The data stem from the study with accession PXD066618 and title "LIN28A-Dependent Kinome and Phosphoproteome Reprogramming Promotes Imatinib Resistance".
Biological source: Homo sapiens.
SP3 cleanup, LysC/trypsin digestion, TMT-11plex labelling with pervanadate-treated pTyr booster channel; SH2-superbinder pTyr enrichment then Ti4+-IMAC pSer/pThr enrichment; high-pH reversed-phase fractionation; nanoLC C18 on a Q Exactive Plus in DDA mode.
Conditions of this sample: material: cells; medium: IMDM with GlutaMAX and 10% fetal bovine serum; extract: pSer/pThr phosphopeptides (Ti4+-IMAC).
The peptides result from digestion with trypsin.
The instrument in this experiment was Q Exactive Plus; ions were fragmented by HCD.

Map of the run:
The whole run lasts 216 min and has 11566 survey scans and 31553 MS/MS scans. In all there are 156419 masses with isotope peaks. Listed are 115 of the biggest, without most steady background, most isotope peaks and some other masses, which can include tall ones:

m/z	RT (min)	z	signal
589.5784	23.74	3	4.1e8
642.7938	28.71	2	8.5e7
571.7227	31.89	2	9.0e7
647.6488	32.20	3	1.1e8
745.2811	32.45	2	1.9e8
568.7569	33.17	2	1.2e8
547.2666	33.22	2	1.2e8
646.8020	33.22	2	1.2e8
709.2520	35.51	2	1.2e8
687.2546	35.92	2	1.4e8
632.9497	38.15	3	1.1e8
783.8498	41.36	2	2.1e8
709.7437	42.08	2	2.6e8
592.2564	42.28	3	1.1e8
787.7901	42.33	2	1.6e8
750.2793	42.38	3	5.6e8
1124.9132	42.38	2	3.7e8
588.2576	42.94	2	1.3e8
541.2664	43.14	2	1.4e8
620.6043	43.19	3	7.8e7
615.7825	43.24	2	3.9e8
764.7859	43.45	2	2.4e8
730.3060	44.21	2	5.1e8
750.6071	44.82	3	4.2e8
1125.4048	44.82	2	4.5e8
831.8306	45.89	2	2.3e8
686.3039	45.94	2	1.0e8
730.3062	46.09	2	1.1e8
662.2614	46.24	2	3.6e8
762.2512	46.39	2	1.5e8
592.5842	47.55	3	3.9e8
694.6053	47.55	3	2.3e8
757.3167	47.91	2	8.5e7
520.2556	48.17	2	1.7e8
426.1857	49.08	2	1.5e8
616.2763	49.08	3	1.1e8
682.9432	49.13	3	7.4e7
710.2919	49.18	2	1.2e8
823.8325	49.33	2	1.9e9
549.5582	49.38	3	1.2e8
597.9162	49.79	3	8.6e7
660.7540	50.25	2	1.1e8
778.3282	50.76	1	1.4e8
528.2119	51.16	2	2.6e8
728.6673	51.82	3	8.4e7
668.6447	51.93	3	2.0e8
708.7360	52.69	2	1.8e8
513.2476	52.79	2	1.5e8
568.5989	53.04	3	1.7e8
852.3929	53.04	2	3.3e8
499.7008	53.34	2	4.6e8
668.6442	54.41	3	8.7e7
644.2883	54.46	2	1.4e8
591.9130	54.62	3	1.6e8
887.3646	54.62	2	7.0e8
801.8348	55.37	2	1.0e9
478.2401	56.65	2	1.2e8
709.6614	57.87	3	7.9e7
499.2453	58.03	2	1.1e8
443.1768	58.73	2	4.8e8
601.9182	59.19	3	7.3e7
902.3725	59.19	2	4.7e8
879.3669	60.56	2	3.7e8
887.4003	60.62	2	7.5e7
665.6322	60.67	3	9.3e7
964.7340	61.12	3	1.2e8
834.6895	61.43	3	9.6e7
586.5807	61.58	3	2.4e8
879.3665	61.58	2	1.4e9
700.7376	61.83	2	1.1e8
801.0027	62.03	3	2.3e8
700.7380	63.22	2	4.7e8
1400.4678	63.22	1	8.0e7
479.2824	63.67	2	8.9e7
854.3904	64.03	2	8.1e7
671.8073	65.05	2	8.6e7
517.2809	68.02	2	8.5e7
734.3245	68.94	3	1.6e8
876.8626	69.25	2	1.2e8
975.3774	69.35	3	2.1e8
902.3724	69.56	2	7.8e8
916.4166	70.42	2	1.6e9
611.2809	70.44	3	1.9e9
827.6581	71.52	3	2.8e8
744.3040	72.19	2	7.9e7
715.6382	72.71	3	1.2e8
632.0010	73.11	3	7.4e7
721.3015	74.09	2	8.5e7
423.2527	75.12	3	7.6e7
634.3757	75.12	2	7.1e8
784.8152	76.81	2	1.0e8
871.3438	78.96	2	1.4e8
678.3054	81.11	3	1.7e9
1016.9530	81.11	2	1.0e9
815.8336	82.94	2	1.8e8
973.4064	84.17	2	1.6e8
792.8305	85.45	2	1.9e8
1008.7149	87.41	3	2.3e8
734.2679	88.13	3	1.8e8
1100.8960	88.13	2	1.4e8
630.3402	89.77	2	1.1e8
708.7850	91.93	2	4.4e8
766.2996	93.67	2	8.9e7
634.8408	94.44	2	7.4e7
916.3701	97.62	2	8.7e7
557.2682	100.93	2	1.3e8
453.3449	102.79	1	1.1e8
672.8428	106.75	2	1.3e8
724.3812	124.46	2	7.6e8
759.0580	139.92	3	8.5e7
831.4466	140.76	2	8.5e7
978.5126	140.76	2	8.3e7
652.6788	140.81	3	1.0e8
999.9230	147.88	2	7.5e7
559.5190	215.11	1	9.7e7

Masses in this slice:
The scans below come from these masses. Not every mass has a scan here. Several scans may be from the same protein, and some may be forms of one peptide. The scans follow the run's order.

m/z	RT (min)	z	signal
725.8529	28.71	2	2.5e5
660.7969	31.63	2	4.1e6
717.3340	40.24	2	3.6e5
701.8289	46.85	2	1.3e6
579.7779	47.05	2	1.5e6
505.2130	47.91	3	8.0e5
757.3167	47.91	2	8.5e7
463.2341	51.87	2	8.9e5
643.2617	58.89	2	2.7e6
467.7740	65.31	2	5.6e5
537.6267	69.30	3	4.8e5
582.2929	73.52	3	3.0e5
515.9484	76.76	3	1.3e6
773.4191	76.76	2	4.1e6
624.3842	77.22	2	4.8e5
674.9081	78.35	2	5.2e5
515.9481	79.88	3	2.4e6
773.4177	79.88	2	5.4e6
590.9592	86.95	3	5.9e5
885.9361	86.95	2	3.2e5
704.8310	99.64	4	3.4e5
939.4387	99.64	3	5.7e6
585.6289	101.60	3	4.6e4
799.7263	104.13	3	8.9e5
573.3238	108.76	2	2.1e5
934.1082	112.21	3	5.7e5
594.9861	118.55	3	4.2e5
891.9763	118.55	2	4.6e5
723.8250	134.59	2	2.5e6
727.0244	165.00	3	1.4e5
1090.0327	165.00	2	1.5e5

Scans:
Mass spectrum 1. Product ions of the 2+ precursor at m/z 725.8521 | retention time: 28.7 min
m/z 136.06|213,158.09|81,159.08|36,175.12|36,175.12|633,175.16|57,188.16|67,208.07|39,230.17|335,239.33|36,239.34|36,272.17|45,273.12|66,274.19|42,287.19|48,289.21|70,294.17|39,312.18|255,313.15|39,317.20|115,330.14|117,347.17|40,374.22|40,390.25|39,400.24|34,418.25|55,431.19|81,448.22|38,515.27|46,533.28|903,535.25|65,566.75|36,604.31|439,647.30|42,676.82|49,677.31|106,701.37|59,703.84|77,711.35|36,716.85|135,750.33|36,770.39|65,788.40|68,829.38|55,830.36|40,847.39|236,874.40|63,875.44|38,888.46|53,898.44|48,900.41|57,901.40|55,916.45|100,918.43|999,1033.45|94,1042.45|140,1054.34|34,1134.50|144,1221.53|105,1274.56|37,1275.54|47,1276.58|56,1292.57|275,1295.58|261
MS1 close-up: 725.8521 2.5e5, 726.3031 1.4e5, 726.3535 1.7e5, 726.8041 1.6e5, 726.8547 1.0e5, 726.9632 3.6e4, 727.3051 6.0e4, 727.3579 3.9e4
Ions assigned: y1 +R 175.12; y3 +GD 347.17; y4 +T 448.22; y5 +S 535.25; y7 +SQ 750.33; y8 +P 847.39; y9 +A 918.43; y10 +D 1033.45; y11 +T 1134.50; b1 +(tmt)-S 317.20; b2 +T 418.25; b3 +D 533.28; b4 +A 604.31; b5 +P 701.37; b6 +S 788.40; b7 +Q 916.45; b11 1276.58; y1-17 158.09; y2-17 273.12; y3-17 330.14; y4-17 431.19; y8-18 829.38; y8-17 830.36; y9-18 900.41; y9-17 901.40; b2-18 400.24; b3-18 515.27; b6-18 770.39; b7-18 898.44; a1 289.21; a2 390.25; a7 888.46; p-18(2+) 716.85; int. TG 159.08; int. PSQ 313.15; intact tag 230.17
Peptide: (tmt)-STDAPSQSTGDR (secure, 99%)
Protein: Trinucleotide repeat-containing gene 6B protein (TNRC6B, Q9UPQ9)

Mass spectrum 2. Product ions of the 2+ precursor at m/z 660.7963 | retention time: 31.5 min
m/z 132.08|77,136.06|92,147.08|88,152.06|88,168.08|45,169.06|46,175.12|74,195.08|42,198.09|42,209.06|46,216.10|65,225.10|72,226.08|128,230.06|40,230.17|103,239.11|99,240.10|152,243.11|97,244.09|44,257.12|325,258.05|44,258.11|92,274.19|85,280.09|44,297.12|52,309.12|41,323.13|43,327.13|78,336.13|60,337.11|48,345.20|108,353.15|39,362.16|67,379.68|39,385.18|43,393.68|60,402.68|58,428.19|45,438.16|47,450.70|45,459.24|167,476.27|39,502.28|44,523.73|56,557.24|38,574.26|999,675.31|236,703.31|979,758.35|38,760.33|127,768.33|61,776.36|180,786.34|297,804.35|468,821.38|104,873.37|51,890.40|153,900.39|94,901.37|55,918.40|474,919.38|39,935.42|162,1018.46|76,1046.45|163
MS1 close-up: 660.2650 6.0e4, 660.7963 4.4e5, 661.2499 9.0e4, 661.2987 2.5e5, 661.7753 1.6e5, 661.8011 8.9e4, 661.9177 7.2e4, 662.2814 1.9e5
Ions assigned: y2 +GA 147.08; b1 +(tmt)-D 345.20; b2 +N 459.24; b3 +D 574.26; b4 +E 703.31; b5 +T 804.35; b6 +N 918.40; b7 +Q 1046.45; y3-18 257.12; y3-17 258.11; y4-18 385.18; b3-17 557.24; b5-18 786.34; b6-18 900.39; b6-17 901.37; a4 675.31; a5 776.36; a6 890.40; a7 1018.46; int. TN-18 198.09; int. TN 216.10; int. NQ 243.11; int. NQQG 428.19; intact tag 230.17
Peptide: (tmt)-DNDETNQQGA (secure, 99%)
Protein: Ubiquitin carboxyl-terminal hydrolase 39 (USP39, Q53GS9)

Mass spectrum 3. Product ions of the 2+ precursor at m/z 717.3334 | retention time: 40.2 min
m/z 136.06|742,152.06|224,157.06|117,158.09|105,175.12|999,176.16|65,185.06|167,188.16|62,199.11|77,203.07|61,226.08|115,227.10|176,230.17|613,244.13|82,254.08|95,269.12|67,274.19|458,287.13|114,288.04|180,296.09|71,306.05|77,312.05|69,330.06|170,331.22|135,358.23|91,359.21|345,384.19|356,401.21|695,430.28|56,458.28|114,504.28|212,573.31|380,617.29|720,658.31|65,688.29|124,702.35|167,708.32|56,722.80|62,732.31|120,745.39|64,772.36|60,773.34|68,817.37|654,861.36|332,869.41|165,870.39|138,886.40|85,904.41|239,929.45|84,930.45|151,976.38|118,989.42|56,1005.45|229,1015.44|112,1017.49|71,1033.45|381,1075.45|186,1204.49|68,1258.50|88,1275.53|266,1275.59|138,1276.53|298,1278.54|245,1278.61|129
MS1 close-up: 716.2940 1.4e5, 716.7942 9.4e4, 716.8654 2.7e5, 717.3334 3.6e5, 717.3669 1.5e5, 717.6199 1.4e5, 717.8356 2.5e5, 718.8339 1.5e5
Ions assigned: y1 +R 175.12; y3 +PE 401.21; y5 +SE 617.29; y6 +D 732.31; y7 +E 861.36; y8 +D 976.38; y9 +V 1075.45; b1 +(tmt)-E 359.21; b2 +V 458.28; b3 +D 573.31; b4 +E 702.35; b5 +D 817.37; b6 +S 904.41; b7 +E 1033.45; y1-17 158.09; y2-17 287.13; y3-17 384.19; b6-18 886.40; b7-18 1015.44; a1 331.22; a2 430.28; a7 1005.45; p-18(2+) 708.32; int. DS-18 185.06; int. EP-28 199.11; int. DS 203.07; int. EP 227.10; intact tag 230.17
Peptide: (tmt)-EVDEDSEPER (secure, 99%)
Protein: Ubiquitin carboxyl-terminal hydrolase 39 (USP39, Q53GS9)

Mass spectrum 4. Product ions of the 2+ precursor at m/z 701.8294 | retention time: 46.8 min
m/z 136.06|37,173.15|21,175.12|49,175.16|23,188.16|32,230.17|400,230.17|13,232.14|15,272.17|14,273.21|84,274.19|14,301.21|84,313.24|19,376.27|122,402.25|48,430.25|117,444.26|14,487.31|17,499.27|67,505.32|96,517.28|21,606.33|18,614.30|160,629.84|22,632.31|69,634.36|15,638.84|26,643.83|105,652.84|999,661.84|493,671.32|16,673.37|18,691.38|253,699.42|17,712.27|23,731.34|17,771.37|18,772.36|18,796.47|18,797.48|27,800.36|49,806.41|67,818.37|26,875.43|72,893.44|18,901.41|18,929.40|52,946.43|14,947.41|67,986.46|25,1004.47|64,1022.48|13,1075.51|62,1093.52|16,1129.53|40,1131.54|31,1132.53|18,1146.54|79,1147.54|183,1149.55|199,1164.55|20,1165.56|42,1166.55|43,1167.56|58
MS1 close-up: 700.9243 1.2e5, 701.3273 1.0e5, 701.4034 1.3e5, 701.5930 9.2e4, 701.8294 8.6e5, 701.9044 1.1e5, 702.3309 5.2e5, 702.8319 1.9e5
Ions assigned: y1 +K(tmt) 376.27; y2 +E 505.32; y3 +E 634.36; y4 +G 691.38; y5 +D 806.41; b1 +(tmt)-A 301.21; b2 +E 430.25; b4 +S(ph)D 712.27; y2-18 487.31; y4-18 673.37; y6-98 875.43; y7-98 1004.47; b3-98 499.27; b4-98 614.30; b5-98 671.32; b6-98 800.36; b7-98 929.40; a1 273.21; a2 402.25; p-98(2+) 652.84; intact tag 230.17
Peptide: (tmt)-AES(ph)DGEEK(tmt) (secure, 99%)
Protein: Small subunit processome component 20 homolog (UTP20, O75691)

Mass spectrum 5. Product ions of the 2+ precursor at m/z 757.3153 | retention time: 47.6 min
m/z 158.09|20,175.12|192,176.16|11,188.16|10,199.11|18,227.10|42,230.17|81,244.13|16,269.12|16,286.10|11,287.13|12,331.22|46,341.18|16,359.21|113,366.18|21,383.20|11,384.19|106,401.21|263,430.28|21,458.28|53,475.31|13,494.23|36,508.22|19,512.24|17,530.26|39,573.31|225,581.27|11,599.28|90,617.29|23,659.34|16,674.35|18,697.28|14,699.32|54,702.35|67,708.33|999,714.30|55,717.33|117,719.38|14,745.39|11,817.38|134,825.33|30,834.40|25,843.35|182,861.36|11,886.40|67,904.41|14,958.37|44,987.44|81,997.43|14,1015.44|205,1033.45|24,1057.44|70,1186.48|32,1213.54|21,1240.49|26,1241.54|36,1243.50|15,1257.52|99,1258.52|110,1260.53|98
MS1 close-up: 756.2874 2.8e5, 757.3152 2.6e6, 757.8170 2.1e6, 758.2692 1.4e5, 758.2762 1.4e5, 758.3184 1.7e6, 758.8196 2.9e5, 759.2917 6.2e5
Compared with scan 3, this peptide measures about 79.96 Da heavier. Shared peaks include scan 3's b1, b2, b3, b4, b5, y1 and y3.
Ions assigned: y1 +R 175.12; y3 +PE 401.21; y4 +E 530.26; b1 +(tmt)-E 359.21; b2 +V 458.28; b3 +D 573.31; b4 +E 702.35; b5 +D 817.38; y1-17 158.09; y2-17 287.13; y3-18 383.20; y3-17 384.19; y4-18 512.24; y5-98 599.28; y6-98 714.30; y7-98 843.35; y8-98 958.37; y9-98 1057.44; b6-98 886.40; b7-98 1015.44; b9-98 1241.54; a1 331.22; a2 430.28; a4 674.35; p-98(2+) 708.33; int. EP-28 199.11; int. EP 227.10; intact tag 230.17
Peptide: (tmt)-EVDEDS(ph)EPER (secure, 99%)
Protein: Ubiquitin carboxyl-terminal hydrolase 39 (USP39, Q53GS9)

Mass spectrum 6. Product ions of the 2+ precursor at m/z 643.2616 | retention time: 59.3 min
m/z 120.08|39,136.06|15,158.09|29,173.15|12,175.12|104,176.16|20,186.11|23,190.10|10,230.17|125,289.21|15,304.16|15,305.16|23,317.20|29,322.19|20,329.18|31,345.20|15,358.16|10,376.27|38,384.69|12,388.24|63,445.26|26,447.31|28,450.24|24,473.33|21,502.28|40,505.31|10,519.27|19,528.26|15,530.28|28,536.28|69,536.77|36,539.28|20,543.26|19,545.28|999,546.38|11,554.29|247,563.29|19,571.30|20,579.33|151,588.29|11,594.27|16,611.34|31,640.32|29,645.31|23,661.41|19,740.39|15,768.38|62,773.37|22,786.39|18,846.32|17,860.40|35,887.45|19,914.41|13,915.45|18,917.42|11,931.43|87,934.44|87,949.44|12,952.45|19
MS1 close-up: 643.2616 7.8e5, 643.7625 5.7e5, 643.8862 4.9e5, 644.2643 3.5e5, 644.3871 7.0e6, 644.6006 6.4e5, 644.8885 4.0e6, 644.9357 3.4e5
Ions assigned: y1 +R 175.12; y2 +F 322.19; y3 +Q 450.24; b1 +(tmt)-S 317.20; b2 +Q 445.26; b3 +G 502.28; y1-17 158.09; y2-17 305.16; y4-98 519.27; b4-98 571.30; a1 289.21; p-98(2+) 594.27; immonium F 120.08; intact tag 230.17
Peptide: (tmt)-SQGS(ph)S(ph)QFR (probable, 90%)
Protein: Serine/threonine-protein phosphatase 2A 56 kDa regulatory subunit alpha isoform (PPP2R5A, Q15172)

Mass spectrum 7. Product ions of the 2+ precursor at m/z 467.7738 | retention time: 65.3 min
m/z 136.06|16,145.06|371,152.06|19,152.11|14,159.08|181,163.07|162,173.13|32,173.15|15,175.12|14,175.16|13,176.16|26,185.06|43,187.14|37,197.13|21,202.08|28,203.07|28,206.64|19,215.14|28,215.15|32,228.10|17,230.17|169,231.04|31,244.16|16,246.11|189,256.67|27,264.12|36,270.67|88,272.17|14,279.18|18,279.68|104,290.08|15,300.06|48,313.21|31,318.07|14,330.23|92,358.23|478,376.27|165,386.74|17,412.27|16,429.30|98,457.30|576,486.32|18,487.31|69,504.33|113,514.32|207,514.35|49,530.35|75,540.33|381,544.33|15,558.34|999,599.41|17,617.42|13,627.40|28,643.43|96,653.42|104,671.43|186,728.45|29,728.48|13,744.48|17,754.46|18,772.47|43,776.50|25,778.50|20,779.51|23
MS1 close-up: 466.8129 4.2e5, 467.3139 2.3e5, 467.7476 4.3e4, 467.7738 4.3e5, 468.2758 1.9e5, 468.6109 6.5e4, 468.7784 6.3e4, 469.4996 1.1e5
Ions assigned: y2 +GS 163.07; y3 +T 264.12; b1 +(tmt)-Q 358.23; b2 +V 457.30; b3 +T 558.34; b4 +I 671.43; b5 +T 772.47; y2-18 145.06; y3-18 246.11; b3-18 540.33; b4-18 653.42; b5-18 754.46; a1 330.23; a2 429.30; a3 530.35; a4 643.43; a5 744.48; int. TG 159.08; int. TI-28 187.14; int. TI-18 197.13; int. TI 215.14; intact tag 230.17
Peptide: (tmt)-QVTITGS (probable, 95%)
Protein: Poly(rC)-binding protein 1 (PCBP1, Q15365) (or a close relative)

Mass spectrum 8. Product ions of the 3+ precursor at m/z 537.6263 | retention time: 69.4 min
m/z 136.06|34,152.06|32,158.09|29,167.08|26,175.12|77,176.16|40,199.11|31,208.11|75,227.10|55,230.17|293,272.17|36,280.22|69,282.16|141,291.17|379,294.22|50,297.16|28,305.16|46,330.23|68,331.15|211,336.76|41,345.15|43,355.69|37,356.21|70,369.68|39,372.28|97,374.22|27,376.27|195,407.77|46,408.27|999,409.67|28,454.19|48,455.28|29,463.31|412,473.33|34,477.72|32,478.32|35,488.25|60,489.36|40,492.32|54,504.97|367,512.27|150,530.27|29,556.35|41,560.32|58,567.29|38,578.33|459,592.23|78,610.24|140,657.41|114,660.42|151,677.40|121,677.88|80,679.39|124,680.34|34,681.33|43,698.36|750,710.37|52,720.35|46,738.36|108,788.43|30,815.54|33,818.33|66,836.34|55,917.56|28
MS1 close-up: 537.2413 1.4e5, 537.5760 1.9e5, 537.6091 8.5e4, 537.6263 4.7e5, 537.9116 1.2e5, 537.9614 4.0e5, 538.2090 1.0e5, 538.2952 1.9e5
Ions assigned: y1 +R 175.12; b1(2+) +(tmt)-K(tmt) 294.22; b3 +LD 815.54; b3(2+) 408.27; b5(2+) +PA 492.32; b6(2+) +Q 556.35; y1-17 158.09; y5-98 530.27; y7-98 698.36; b9-17(2+) 710.37; p-98(3+) 504.97; int. PAQ 297.16; intact tag 230.17
Peptide: (tmt)-K(tmt)LDPAQS(ph)ASR (favoured, 75%); or (tmt)-K(tmt)LDPAQSAS(ph)R (outside chance, 15%)
The doubt is over which residue is modified.
Protein: Spectrin alpha chain, non-erythrocytic 1 (SPTAN1, Q13813)

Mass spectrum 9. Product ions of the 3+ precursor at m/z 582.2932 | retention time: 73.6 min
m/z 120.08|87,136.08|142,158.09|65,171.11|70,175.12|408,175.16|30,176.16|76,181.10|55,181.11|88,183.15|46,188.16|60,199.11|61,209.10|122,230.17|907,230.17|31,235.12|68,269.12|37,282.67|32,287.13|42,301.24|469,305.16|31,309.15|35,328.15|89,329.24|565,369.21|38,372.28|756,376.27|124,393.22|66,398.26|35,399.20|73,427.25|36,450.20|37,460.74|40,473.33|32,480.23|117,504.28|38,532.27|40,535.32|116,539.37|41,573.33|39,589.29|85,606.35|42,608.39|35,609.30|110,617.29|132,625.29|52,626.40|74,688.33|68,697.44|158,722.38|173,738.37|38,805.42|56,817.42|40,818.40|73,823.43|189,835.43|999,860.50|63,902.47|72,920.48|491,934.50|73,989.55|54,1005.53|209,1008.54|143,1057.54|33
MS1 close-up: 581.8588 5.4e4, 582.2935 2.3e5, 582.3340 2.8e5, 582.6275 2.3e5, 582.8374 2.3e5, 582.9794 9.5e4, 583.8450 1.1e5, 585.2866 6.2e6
Ions assigned: y1 +R 175.12; y3 +AF 393.22; y5 +SE 609.30; y6 +L 722.38; y7 +T 823.43; y8 +P 920.48; y8(2+) 460.74; y9 +H 1057.54; b1 +(tmt)-V 329.24; b2 +C(triox) 480.23; b3 +H 617.29; b3(2+) 309.15; b4 +A 688.33; y1-17 158.09; y2-17 305.16; y7-18 805.42; y8-18 902.47; a1 301.24; a3 589.29; immonium F 120.08; intact tag 230.17
Peptide: (tmt)-VC(triox)HAHPTLSEAFR (probable, 90%)
Protein: Dihydrolipoyl dehydrogenase, mitochondrial (DLD, P09622)

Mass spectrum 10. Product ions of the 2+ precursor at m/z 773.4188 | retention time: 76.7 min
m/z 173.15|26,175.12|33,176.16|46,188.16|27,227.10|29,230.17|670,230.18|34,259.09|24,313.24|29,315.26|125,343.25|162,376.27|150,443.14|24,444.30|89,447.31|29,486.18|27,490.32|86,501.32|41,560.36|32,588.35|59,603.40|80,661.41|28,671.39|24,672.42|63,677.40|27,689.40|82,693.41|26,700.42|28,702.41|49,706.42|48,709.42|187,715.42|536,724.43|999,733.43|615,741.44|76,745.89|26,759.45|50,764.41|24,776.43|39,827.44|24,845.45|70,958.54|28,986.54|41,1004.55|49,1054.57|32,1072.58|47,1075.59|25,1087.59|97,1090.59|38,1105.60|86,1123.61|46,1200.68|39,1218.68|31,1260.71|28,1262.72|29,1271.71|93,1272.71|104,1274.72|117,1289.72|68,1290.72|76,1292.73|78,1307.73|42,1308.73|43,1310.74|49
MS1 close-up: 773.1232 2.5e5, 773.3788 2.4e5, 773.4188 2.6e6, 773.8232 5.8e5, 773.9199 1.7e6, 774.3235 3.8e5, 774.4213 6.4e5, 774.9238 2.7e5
Ions assigned: y1 +K(tmt) 376.27; y2 +N 490.32; y3 +L 603.40; b1 +(tmt)-L 343.25; b2 +T 444.30; b3 +G 501.32; b4 +S 588.35; b5 +T 689.40; b6 +S 776.43; y4-98 672.42; y5-98 759.45; y8-98 1004.55; y9-98 1105.60; b5-18 671.39; b7-98 845.45; b8-98 958.54; b9-98 1072.58; a1 315.26; a4 560.36; a5 661.41; p-98(2+) 724.43; p-18(2+) 764.41; intact tag 230.17
Peptide: (tmt)-LTGSTSS(ph)LNK(tmt) (secure, 98%)
Protein: Exocyst complex component 1 (EXOC1, Q9NV70)

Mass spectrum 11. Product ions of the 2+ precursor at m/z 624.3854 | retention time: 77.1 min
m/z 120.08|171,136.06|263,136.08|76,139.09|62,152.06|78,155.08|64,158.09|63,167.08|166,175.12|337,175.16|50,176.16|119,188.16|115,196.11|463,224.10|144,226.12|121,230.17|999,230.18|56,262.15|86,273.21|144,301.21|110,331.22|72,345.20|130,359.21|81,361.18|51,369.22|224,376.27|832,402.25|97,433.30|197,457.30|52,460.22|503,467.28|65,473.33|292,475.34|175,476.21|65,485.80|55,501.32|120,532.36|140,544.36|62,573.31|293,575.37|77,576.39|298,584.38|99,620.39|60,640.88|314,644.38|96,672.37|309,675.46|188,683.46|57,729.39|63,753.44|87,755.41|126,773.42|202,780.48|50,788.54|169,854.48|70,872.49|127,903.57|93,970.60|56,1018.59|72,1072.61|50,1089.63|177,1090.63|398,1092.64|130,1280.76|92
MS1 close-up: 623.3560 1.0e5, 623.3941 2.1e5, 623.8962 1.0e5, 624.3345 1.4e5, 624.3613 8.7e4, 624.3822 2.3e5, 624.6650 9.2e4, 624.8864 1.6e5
Ions assigned: y1 +K(tmt) 376.27; y2 +V 475.34; y3 +T 576.39; y4 +V 675.46; y5 +L 788.54; y6 +D 903.57; b1 +(tmt)-D 345.20; b2 +D 460.22; b3 +L 573.31; b4 +V 672.37; b5 +T 773.42; b6 +V 872.49; b5-18 755.41; b6-18 854.48; a4 644.38; intact tag 230.17
Peptide: (tmt)-DDLVTVK(tmt) (secure, 99%)
Protein: Dihydrolipoyllysine-residue succinyltransferase component of 2-oxoglutarate dehydrogenase complex, mitochondrial (DLST, P36957)

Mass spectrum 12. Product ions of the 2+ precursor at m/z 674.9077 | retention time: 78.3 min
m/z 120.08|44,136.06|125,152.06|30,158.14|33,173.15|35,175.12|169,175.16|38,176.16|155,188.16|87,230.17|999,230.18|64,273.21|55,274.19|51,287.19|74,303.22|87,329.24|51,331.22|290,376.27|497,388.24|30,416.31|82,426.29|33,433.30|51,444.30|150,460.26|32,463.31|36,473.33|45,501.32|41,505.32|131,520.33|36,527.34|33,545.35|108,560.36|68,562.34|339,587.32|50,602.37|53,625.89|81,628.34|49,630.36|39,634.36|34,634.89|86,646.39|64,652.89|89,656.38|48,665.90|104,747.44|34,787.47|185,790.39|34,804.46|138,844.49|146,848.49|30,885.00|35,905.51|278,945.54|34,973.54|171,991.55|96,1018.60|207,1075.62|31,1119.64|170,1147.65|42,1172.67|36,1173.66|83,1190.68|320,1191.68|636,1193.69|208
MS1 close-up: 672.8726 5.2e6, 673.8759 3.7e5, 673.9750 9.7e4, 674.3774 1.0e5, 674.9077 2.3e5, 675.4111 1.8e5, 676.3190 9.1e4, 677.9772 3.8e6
Ions assigned: y1 +K(tmt) 376.27; y2 +E 505.32; y3 +G 562.34; y5 +EL 804.46; y6 +T 905.51; y7 +I 1018.60; b1 +(tmt)-T 331.22; b2 +I 444.30; b3 +T 545.35; b5 +EL 787.47; b6 +G 844.49; b7 +E 973.54; b2-18 426.29; b3-18 527.34; b4-18 656.38; a1 303.22; a2 416.31; a7 945.54; p-18(2+) 665.90; intact tag 230.17
Peptide: (tmt)-TITELGEK(tmt) (favoured, 80%)
Protein: Dihydrolipoyllysine-residue succinyltransferase component of 2-oxoglutarate dehydrogenase complex, mitochondrial (DLST, P36957), if the peptide is right

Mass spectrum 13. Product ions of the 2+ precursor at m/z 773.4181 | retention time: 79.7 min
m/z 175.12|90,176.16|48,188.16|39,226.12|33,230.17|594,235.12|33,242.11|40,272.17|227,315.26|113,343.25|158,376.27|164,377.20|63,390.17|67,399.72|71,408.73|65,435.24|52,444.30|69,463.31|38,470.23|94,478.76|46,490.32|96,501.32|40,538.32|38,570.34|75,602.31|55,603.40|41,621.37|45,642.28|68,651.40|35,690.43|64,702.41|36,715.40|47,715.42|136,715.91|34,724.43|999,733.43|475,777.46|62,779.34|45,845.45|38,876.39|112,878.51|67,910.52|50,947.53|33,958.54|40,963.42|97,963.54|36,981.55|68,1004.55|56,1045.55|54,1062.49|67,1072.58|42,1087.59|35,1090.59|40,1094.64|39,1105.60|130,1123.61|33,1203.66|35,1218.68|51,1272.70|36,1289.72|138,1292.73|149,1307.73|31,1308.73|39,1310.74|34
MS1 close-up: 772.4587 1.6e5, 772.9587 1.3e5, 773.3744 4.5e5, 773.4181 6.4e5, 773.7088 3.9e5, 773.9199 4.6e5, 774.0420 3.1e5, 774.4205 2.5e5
Same precursor as scan 10, but 3 min later. A modification may sit on another residue here, which would move the fragments between the two sites. The peaks in common include that scan's b1, b2, b3, y1, y2 and y3.
Ions assigned: y1 +K(tmt) 376.27; y2 +N 490.32; y3 +L 603.40; y4 +S 690.43; y5 +S 777.46; y6 +T 878.51; b1 +(tmt)-L 343.25; b2 +T 444.30; b3 +G 501.32; y7-98 947.53; y8-98 1004.55; y9-98 1105.60; b4-98 570.34; b7-98 845.45; b8-98 958.54; b9-98 1072.58; a1 315.26; p-98(2+) 724.43; intact tag 230.17
Peptide: (tmt)-LTGS(ph)TSSLNK(tmt) (secure, 98%)
Protein: Exocyst complex component 1 (EXOC1, Q9NV70)

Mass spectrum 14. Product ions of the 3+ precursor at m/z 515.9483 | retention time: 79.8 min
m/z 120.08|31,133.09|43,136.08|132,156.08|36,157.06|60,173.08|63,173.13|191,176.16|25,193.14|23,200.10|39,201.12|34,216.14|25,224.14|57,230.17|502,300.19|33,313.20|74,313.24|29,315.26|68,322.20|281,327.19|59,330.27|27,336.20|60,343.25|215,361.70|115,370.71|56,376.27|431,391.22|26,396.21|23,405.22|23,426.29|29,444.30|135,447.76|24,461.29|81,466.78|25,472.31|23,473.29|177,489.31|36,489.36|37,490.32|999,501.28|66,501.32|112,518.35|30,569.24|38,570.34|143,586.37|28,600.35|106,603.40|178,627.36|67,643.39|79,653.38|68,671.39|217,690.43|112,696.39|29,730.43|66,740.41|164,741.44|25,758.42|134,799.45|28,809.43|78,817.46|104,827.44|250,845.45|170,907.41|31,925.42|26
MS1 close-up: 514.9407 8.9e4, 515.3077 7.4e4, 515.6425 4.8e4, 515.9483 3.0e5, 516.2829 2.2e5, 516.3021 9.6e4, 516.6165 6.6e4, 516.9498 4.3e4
Same neutral mass as scan 10, at another charge, but 3 min later. A modification may sit on another residue here, which would move the fragments between the two sites. Shared peaks include that scan's b1, b2, b3, y1, y2 and y3.
Ions assigned: y1 +K(tmt) 376.27; y2 +N 490.32; y3 +L 603.40; y4 +S 690.43; b1 +(tmt)-L 343.25; b2 +T 444.30; b3 +G 501.32; y2-18 472.31; y2-17 473.29; y3-17 586.37; b2-18 426.29; b4-98 570.34; b5-98 671.39; b6-98 758.42; b7-98 845.45; b7-18 925.42; a1 315.26; int. SL-28 173.13; int. SL 201.12; intact tag 230.17
Peptide: (tmt)-LTGS(ph)TSSLNK(tmt) (probable, 90%); or (tmt)-LTGST(ph)SSLNK(tmt) (outside chance, 10%)
The doubt is over which residue is modified.
Protein: Exocyst complex component 1 (EXOC1, Q9NV70)

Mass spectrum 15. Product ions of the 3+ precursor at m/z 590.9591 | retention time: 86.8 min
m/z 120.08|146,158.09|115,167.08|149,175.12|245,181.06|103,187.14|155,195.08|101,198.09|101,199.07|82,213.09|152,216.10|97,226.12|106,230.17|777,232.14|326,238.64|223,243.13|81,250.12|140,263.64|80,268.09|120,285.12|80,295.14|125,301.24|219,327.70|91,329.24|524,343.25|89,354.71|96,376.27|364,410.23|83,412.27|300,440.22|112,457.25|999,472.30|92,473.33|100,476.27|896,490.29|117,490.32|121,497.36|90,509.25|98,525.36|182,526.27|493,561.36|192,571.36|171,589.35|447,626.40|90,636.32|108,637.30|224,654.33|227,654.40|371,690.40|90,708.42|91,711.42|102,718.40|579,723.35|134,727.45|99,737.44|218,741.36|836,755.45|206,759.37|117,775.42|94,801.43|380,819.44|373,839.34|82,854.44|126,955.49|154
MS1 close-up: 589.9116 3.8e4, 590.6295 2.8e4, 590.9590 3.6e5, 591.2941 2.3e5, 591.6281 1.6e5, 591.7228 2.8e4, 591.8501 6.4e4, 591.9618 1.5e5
Ions assigned: y1 +R 175.12; y2 +G 232.14; y4 +PQ 457.25; y7 +SQS(ph) 839.34; b1 +(tmt)-V 329.24; b2 +M(ox) 476.27; b3 +L 589.35; b4 +E 718.40; b5 +T 819.44; y1-17 158.09; y4-17 440.22; y5-98 526.27; y5-98(2+) 263.64; y6-98 654.33; y7-98 741.36; y8-98 854.44; y9-98 955.49; b2-64 412.27; b3-64 525.36; b4-64 654.40; b5-64 755.45; b5-18 801.43; a1 301.24; a3 561.36; a4 690.40; int. SQ-18 198.09; int. SQ 216.10; int. PQ 226.12; int. LE 243.13; intact tag 230.17
Peptide: (tmt)-VM(ox)LETLSQS(ph)PQGR (secure, 99%)
Protein: Poly(rC)-binding protein 1 (PCBP1, Q15365)

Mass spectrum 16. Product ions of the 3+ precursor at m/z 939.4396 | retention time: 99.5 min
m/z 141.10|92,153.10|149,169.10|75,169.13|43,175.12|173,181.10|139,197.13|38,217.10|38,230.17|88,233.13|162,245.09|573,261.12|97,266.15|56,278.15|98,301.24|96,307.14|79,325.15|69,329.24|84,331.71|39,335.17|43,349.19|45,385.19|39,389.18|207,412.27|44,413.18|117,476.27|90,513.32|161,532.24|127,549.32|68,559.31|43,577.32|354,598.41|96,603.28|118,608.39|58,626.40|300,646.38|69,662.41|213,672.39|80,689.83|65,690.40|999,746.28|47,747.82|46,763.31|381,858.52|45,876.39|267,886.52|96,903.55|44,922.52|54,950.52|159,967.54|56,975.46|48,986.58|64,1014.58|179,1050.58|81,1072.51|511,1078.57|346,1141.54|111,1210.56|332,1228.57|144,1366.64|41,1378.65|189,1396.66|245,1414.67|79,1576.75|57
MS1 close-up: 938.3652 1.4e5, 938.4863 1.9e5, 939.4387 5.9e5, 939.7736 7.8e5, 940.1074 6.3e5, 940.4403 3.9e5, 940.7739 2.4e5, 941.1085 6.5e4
Ions assigned: y1 +R 175.12; y5 532.24; y6 +A 603.28; y7 +C(cam) 763.31; y8 +I 876.39; y9 +V 975.46; y10 +P 1072.51; y14(2+) 747.82; b1 +(tmt)-V 329.24; b2 +M(ox) 476.27; b3 +T 577.32; b4 +I 690.40; b6 +PY 950.52; b7 +Q 1078.57; y7-17 746.28; y11-98 1141.54; y12-98 1228.57; y14-98 1396.66; b2-64 412.27; b3-64 513.32; b3-18 559.31; b4-64 626.40; b4-18 672.39; b6-64 886.52; b7-64 1014.58; a1 301.24; a3 549.32; a4 662.41; a6 922.52; a7 1050.58; int. PA-28 141.10; int. PA 169.10; int. PV-28 169.13; int. PV 197.13; int. PM(ox)-28 217.10; int. PY-28 233.13; int. PM(ox) 245.09; int. PY 261.12; int. PYQ 389.18; int. PM(ox)PA 413.18; intact tag 230.17
Peptide: (tmt)-VM(ox)TIPYQPM(ox)PASS(ph)PVIC(cam)AGGQDR (probable, 95%)
Protein: Poly(rC)-binding protein 1 (PCBP1, Q15365)

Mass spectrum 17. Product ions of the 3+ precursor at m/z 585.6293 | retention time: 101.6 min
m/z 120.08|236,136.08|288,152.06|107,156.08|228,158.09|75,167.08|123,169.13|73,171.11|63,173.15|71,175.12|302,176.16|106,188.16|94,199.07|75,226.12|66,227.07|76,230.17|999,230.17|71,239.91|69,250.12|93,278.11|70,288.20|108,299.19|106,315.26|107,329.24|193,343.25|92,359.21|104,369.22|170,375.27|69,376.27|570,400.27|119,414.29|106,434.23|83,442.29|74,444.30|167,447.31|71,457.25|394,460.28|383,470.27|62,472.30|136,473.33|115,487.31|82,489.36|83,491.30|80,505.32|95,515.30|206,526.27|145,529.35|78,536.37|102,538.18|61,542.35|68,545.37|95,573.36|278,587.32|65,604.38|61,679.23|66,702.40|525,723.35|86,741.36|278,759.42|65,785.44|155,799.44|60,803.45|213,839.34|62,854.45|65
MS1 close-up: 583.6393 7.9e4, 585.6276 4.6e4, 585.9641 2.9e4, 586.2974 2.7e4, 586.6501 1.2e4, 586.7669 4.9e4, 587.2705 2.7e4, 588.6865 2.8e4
Relative to scan 15, the neutral mass is about 15.99 Da lighter. The peaks in common include scan 15's b1, y1, y4 and y7. Moved by the same mass: that scan's b2 to 460.28, b3 to 573.36, b4 to 702.40, b5 to 803.45.
Ions assigned: y1 +R 175.12; y4 +PQG 457.25; y7 +SQS(ph) 839.34; b1 +(tmt)-V 329.24; b2 +M 460.28; b3 +L 573.36; b4 +E 702.40; b5 +T 803.45; y1-17 158.09; y5-98 526.27; y7-98 741.36; y8-98 854.45; b5-18 785.44; intact tag 230.17
Peptide: (tmt)-VMLETLSQS(ph)PQGR (secure, 98%)
Protein: Poly(rC)-binding protein 1 (PCBP1, Q15365)

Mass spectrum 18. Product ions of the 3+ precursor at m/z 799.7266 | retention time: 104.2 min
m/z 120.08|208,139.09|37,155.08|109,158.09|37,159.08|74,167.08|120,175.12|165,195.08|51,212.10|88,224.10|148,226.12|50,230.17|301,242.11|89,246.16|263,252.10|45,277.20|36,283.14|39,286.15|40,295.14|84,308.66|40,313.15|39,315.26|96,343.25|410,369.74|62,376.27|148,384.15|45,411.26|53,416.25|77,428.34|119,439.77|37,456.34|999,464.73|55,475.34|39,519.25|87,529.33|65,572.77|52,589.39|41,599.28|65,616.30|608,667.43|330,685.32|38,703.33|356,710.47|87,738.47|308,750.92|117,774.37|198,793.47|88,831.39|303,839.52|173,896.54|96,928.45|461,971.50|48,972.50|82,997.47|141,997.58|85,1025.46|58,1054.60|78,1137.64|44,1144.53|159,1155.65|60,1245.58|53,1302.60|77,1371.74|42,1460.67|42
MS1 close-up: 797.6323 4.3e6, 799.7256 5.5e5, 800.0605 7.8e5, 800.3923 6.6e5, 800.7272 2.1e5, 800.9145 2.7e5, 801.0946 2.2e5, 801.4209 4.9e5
Ions assigned: y1 +R 175.12; y2 +A 246.16; y5 +GSE 519.25; y6 +P 616.30; y6(2+) 308.66; y7 +S 703.33; y8 +A 774.37; y9 +G 831.39; y10 +P 928.45; y10(2+) 464.73; b1 +(tmt)-L 343.25; b2 +I 456.34; b4 +PN 667.43; b5 +A 738.47; b6 +T 839.52; b7 +G 896.54; b8 +T 997.58; b9 +G 1054.60; b10 +T 1155.65; y1-17 158.09; y6-17 599.28; y7-18 685.32; y11-98 997.47; y12-98 1144.53; y12-98(2+) 572.77; y13-98 1245.58; y14-98 1302.60; y16-98 1460.67; b10-18 1137.64; b12-98 1371.74; a1 315.26; a2 428.34; a5 710.47; int. PG 155.08; int. TG 159.08; int. PN 212.10; int. SPG-18 224.10; int. PGA 226.12; int. SPG 242.11; int. PNA 283.14; int. PGAS 313.15; immonium F 120.08; intact tag 230.17
Peptide: (tmt)-LIPNATGTGTFS(ph)PGASPGSEAR (secure, 99%)
Protein: Serine/threonine-protein kinase N1 (PKN1, Q16512)

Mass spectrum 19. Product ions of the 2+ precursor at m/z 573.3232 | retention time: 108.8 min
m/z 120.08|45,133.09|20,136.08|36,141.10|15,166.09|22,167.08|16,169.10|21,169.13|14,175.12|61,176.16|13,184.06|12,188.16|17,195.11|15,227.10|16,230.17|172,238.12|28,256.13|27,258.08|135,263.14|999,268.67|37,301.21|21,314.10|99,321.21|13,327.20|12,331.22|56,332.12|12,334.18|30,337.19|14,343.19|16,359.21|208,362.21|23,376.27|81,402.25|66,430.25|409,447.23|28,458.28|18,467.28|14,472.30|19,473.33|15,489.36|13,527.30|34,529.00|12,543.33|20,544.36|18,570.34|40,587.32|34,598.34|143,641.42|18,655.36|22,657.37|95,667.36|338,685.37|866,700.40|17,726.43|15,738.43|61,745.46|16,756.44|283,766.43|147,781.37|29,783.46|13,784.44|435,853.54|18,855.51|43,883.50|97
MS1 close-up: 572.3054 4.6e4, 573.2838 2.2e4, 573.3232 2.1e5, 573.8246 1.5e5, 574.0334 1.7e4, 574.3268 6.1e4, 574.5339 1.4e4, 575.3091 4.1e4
Ions assigned: y1 +F 166.09; y2 +P 263.14; y3 +V 362.21; b1 +(tmt)-E 359.21; b2 +A 430.25; b3 +P 527.30; b4 +A 598.34; b5 +S 685.37; b6 +V 784.44; b7 +V 883.50; b5-18 667.36; b6-18 766.43; a1 331.22; a2 402.25; a4 570.34; a5 657.37; a6 756.44; a7 855.51; int. AP-28 141.10; int. AP 169.10; int. PAS-18 238.12; int. PAS 256.13; immonium F 120.08; intact tag 230.17
Peptide: (tmt)-EAPASVVPF (secure, 99%)
Protein: Ubiquitin carboxyl-terminal hydrolase 39 (USP39, Q53GS9)

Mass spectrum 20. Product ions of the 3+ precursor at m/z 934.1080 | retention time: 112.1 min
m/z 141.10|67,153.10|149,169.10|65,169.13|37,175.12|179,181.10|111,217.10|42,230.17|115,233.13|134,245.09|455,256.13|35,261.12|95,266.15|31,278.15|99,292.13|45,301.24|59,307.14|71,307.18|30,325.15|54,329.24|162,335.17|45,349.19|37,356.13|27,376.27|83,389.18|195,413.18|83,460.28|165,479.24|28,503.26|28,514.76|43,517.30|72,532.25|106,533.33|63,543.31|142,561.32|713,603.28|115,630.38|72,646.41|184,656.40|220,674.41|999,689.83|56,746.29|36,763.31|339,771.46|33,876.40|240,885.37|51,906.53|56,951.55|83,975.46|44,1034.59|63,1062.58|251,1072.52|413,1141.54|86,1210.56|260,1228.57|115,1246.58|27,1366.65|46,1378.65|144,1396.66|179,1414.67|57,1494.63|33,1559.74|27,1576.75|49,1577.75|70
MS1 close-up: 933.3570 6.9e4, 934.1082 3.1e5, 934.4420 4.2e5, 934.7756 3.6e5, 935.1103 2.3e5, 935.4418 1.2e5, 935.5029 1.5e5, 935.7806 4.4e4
Compared with scan 16, this peptide measures about 15.99 Da lighter. The peaks in common include that scan's b1, y1, y5, y6, y7, y8, y9 and y10. Moved by the same mass: that scan's b2 to 460.28, b3 to 561.32, b4 to 674.41, b7 to 1062.58.
Ions assigned: y1 +R 175.12; y5 532.25; y6 +A 603.28; y7 +C(cam) 763.31; y8 +I 876.40; y9 +V 975.46; y10 +P 1072.52; y14 1494.63; b1 +(tmt)-V 329.24; b2 +M 460.28; b3 +T 561.32; b4 +I 674.41; b5 +P 771.46; b7 +YQ 1062.58; y7-17 746.29; y11-98 1141.54; y12-98 1228.57; y14-98 1396.66; b3-18 543.31; b4-18 656.40; a1 301.24; a3 533.33; a4 646.41; a7 1034.59; int. PA-28 141.10; int. PA 169.10; int. PM(ox)-28 217.10; int. PY-28 233.13; int. PM(ox) 245.09; int. PAS 256.13; int. PY 261.12; int. YQ 292.13; int. PYQ 389.18; int. PM(ox)PA 413.18; intact tag 230.17
Peptide: (tmt)-VMTIPYQPM(ox)PASS(ph)PVIC(cam)AGGQDR (probable, 95%)
Protein: Poly(rC)-binding protein 1 (PCBP1, Q15365)

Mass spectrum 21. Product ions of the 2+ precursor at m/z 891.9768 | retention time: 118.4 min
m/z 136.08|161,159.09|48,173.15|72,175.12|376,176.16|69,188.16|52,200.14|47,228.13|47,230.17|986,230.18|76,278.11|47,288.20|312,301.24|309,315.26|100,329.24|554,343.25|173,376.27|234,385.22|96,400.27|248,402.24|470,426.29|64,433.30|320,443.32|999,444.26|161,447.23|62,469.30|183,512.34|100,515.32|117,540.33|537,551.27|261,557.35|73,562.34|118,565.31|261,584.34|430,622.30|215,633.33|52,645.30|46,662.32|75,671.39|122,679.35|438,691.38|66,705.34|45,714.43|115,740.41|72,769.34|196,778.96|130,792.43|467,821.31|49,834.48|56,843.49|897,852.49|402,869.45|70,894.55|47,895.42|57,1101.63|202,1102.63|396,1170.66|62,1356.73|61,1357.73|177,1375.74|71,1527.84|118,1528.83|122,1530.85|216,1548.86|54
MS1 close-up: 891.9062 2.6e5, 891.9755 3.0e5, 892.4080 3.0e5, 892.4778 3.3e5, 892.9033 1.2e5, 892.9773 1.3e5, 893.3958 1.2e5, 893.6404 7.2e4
Ions assigned: y1 +K(tmt) 376.27; y2 +G 433.30; y3 +E 562.34; y4 +E 691.38; y5 +T 792.43; y8 +PLV 1101.63; b1 +(tmt)-V 329.24; b2 +W 515.32; y9-98 1170.66; y10-98 1356.73; b3-98 584.34; a1 301.24; immonium W 159.09; intact tag 230.17
Peptide: (tmt)-VWS(ph)PLVTEEGK(tmt) (secure, 99%)
Protein: PDZ and LIM domain protein 1 (PDLIM1, O00151)

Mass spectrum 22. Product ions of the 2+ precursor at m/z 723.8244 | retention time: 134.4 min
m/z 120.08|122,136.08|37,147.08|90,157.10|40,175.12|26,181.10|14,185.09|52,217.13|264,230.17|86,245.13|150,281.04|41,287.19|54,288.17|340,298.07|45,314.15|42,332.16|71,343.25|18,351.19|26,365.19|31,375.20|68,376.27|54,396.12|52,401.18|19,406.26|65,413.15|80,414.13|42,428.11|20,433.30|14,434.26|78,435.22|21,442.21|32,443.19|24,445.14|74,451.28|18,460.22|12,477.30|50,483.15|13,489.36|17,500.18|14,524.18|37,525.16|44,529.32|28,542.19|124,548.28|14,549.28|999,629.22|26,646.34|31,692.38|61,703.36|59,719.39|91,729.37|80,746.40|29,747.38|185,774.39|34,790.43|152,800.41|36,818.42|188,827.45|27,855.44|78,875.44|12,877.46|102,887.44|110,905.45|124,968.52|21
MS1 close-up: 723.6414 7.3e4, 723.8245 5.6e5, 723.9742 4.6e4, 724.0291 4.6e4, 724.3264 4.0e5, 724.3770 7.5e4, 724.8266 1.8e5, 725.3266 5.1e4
Ions assigned: y1 +Q 147.08; y2 +C(triox) 298.07; y3 +F 445.14; y4 +P 542.19; y5 +S 629.22; b1 +(tmt)-G 287.19; b2 +F 434.26; b3 +D 549.28; b4 +P 646.34; b5 +T 747.38; b6 +A 818.42; b7 +S 905.45; y2-17 281.04; y3-17 428.11; y4-18 524.18; y4-17 525.16; b5-18 729.37; b6-18 800.41; b7-18 887.44; a2 406.26; a5 719.39; a6 790.43; a7 877.46; int. SP-28 157.10; int. SP 185.09; int. PF-28 217.13; int. PF 245.13; int. SPF-18 314.15; int. SPF 332.16; int. PFC(triox) 396.12; int. SPFC(triox) 483.15; immonium F 120.08; intact tag 230.17
Peptide: (tmt)-GFDPTASPFC(triox)Q (probable, 90%)
Protein: Zinc finger CCCH domain-containing protein 4 (ZC3H4, Q9UPT8)

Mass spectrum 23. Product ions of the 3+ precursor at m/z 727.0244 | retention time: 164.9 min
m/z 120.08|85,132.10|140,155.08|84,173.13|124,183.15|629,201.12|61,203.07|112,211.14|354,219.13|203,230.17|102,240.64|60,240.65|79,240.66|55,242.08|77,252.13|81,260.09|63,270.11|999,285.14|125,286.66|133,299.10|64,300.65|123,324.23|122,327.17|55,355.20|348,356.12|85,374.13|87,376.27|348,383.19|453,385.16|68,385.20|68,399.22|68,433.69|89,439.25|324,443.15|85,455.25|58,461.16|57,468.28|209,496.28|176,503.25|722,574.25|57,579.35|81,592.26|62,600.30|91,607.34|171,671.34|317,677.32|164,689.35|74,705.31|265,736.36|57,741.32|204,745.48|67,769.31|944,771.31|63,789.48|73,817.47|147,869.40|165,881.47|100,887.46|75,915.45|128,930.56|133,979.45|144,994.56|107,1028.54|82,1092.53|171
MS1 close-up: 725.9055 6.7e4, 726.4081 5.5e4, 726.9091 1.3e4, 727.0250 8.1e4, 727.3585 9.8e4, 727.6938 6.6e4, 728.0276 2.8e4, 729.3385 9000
Ions assigned: y1 +I 132.10; y2 +S 219.13; y7 592.26; b5 769.31; b7 +PL 979.45; b8 +L 1092.53; y2-18 201.12; y7-18 574.25; b3-98 503.25; b4-98 600.30; b5-98 671.34; b5-64 705.31; b7-98 881.47; b7-64 915.45; b8-98 994.56; b8-64 1028.54; a5 741.32; int. GSD-18 242.08; int. GSD 260.09; int. PGD 270.11; int. PLL 324.23; int. LPGD 383.19; int. GDLL 399.22; int. PGDLL 496.28; intact tag 230.17
Peptide: (tmt)-M(ox)GS(ph)PAPLLPGDLLGGGSDSI (probable, 90%)
Protein: Trinucleotide repeat-containing gene 6B protein (TNRC6B, Q9UPQ9)

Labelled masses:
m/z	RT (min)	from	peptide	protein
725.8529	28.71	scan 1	(tmt)-STDAPSQSTGDR	TNRC6B
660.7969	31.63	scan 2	(tmt)-DNDETNQQGA	USP39
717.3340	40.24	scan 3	(tmt)-EVDEDSEPER	USP39
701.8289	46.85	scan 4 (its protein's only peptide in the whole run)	(tmt)-AES(ph)DGEEK(tmt)	UTP20 (rests on one peptide)
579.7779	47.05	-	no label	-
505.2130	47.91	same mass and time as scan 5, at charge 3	(tmt)-EVDEDS(ph)EPER	USP39
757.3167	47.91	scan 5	(tmt)-EVDEDS(ph)EPER	USP39
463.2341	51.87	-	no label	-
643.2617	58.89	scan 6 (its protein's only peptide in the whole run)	(tmt)-SQGS(ph)S(ph)QFR	PPP2R5A (rests on one peptide)
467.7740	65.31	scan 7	(tmt)-QVTITGS	PCBP1 (or a close relative)
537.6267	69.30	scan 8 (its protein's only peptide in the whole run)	(tmt)-K(tmt)LDPAQS(ph)ASR (site uncertain)	SPTAN1 (rests on one peptide)
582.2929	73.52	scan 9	(tmt)-VC(triox)HAHPTLSEAFR	DLD
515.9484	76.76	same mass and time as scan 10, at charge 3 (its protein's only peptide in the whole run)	(tmt)-LTGSTSS(ph)LNK(tmt)	EXOC1 (rests on one peptide)
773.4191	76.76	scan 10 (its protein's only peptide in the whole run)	(tmt)-LTGSTSS(ph)LNK(tmt)	EXOC1 (rests on one peptide)
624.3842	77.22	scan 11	(tmt)-DDLVTVK(tmt)	DLST
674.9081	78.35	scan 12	(tmt)-TITELGEK(tmt) (uncertain)	DLST, if the peptide is right
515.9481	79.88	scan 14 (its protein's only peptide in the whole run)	(tmt)-LTGS(ph)TSSLNK(tmt) (site uncertain)	EXOC1 (rests on one peptide)
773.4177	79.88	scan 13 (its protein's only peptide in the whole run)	(tmt)-LTGS(ph)TSSLNK(tmt)	EXOC1 (rests on one peptide)
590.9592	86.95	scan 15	(tmt)-VM(ox)LETLSQS(ph)PQGR	PCBP1
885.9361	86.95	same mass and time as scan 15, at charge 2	(tmt)-VM(ox)LETLSQS(ph)PQGR	PCBP1
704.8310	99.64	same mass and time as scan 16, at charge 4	(tmt)-VM(ox)TIPYQPM(ox)PASS(ph)PVIC(cam)AGGQDR	PCBP1
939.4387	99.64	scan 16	(tmt)-VM(ox)TIPYQPM(ox)PASS(ph)PVIC(cam)AGGQDR	PCBP1
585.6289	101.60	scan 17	(tmt)-VMLETLSQS(ph)PQGR	PCBP1
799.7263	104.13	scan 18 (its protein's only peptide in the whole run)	(tmt)-LIPNATGTGTFS(ph)PGASPGSEAR	PKN1 (rests on one peptide)
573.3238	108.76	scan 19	(tmt)-EAPASVVPF	USP39
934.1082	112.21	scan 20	(tmt)-VMTIPYQPM(ox)PASS(ph)PVIC(cam)AGGQDR	PCBP1
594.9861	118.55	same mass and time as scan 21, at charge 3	(tmt)-VWS(ph)PLVTEEGK(tmt)	PDLIM1
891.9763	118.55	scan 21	(tmt)-VWS(ph)PLVTEEGK(tmt)	PDLIM1
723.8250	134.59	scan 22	(tmt)-GFDPTASPFC(triox)Q	ZC3H4
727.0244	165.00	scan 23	(tmt)-M(ox)GS(ph)PAPLLPGDLLGGGSDSI	TNRC6B
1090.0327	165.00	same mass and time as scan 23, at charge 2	(tmt)-M(ox)GS(ph)PAPLLPGDLLGGGSDSI	TNRC6B

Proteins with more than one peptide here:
- Scans 1 and 23: 2 peptides of Trinucleotide repeat-containing gene 6B protein (TNRC6B, Q9UPQ9). These scans cover residues 406-417 and 1814-1833 of its 1833 residues.
- Scans 2, 3, 5 and 19: 3 peptides of Ubiquitin carboxyl-terminal hydrolase 39 (USP39, Q53GS9). These scans cover residues 61-69, 77-86 and 556-565 of its 565 residues.
- Scans 7, 15, 16, 17 and 20: 3 peptides of Poly(rC)-binding protein 1 (PCBP1, Q15365). These scans cover residues 165-200 and 326-332 of its 356 residues. 1 of the peptides could also come from a close relative.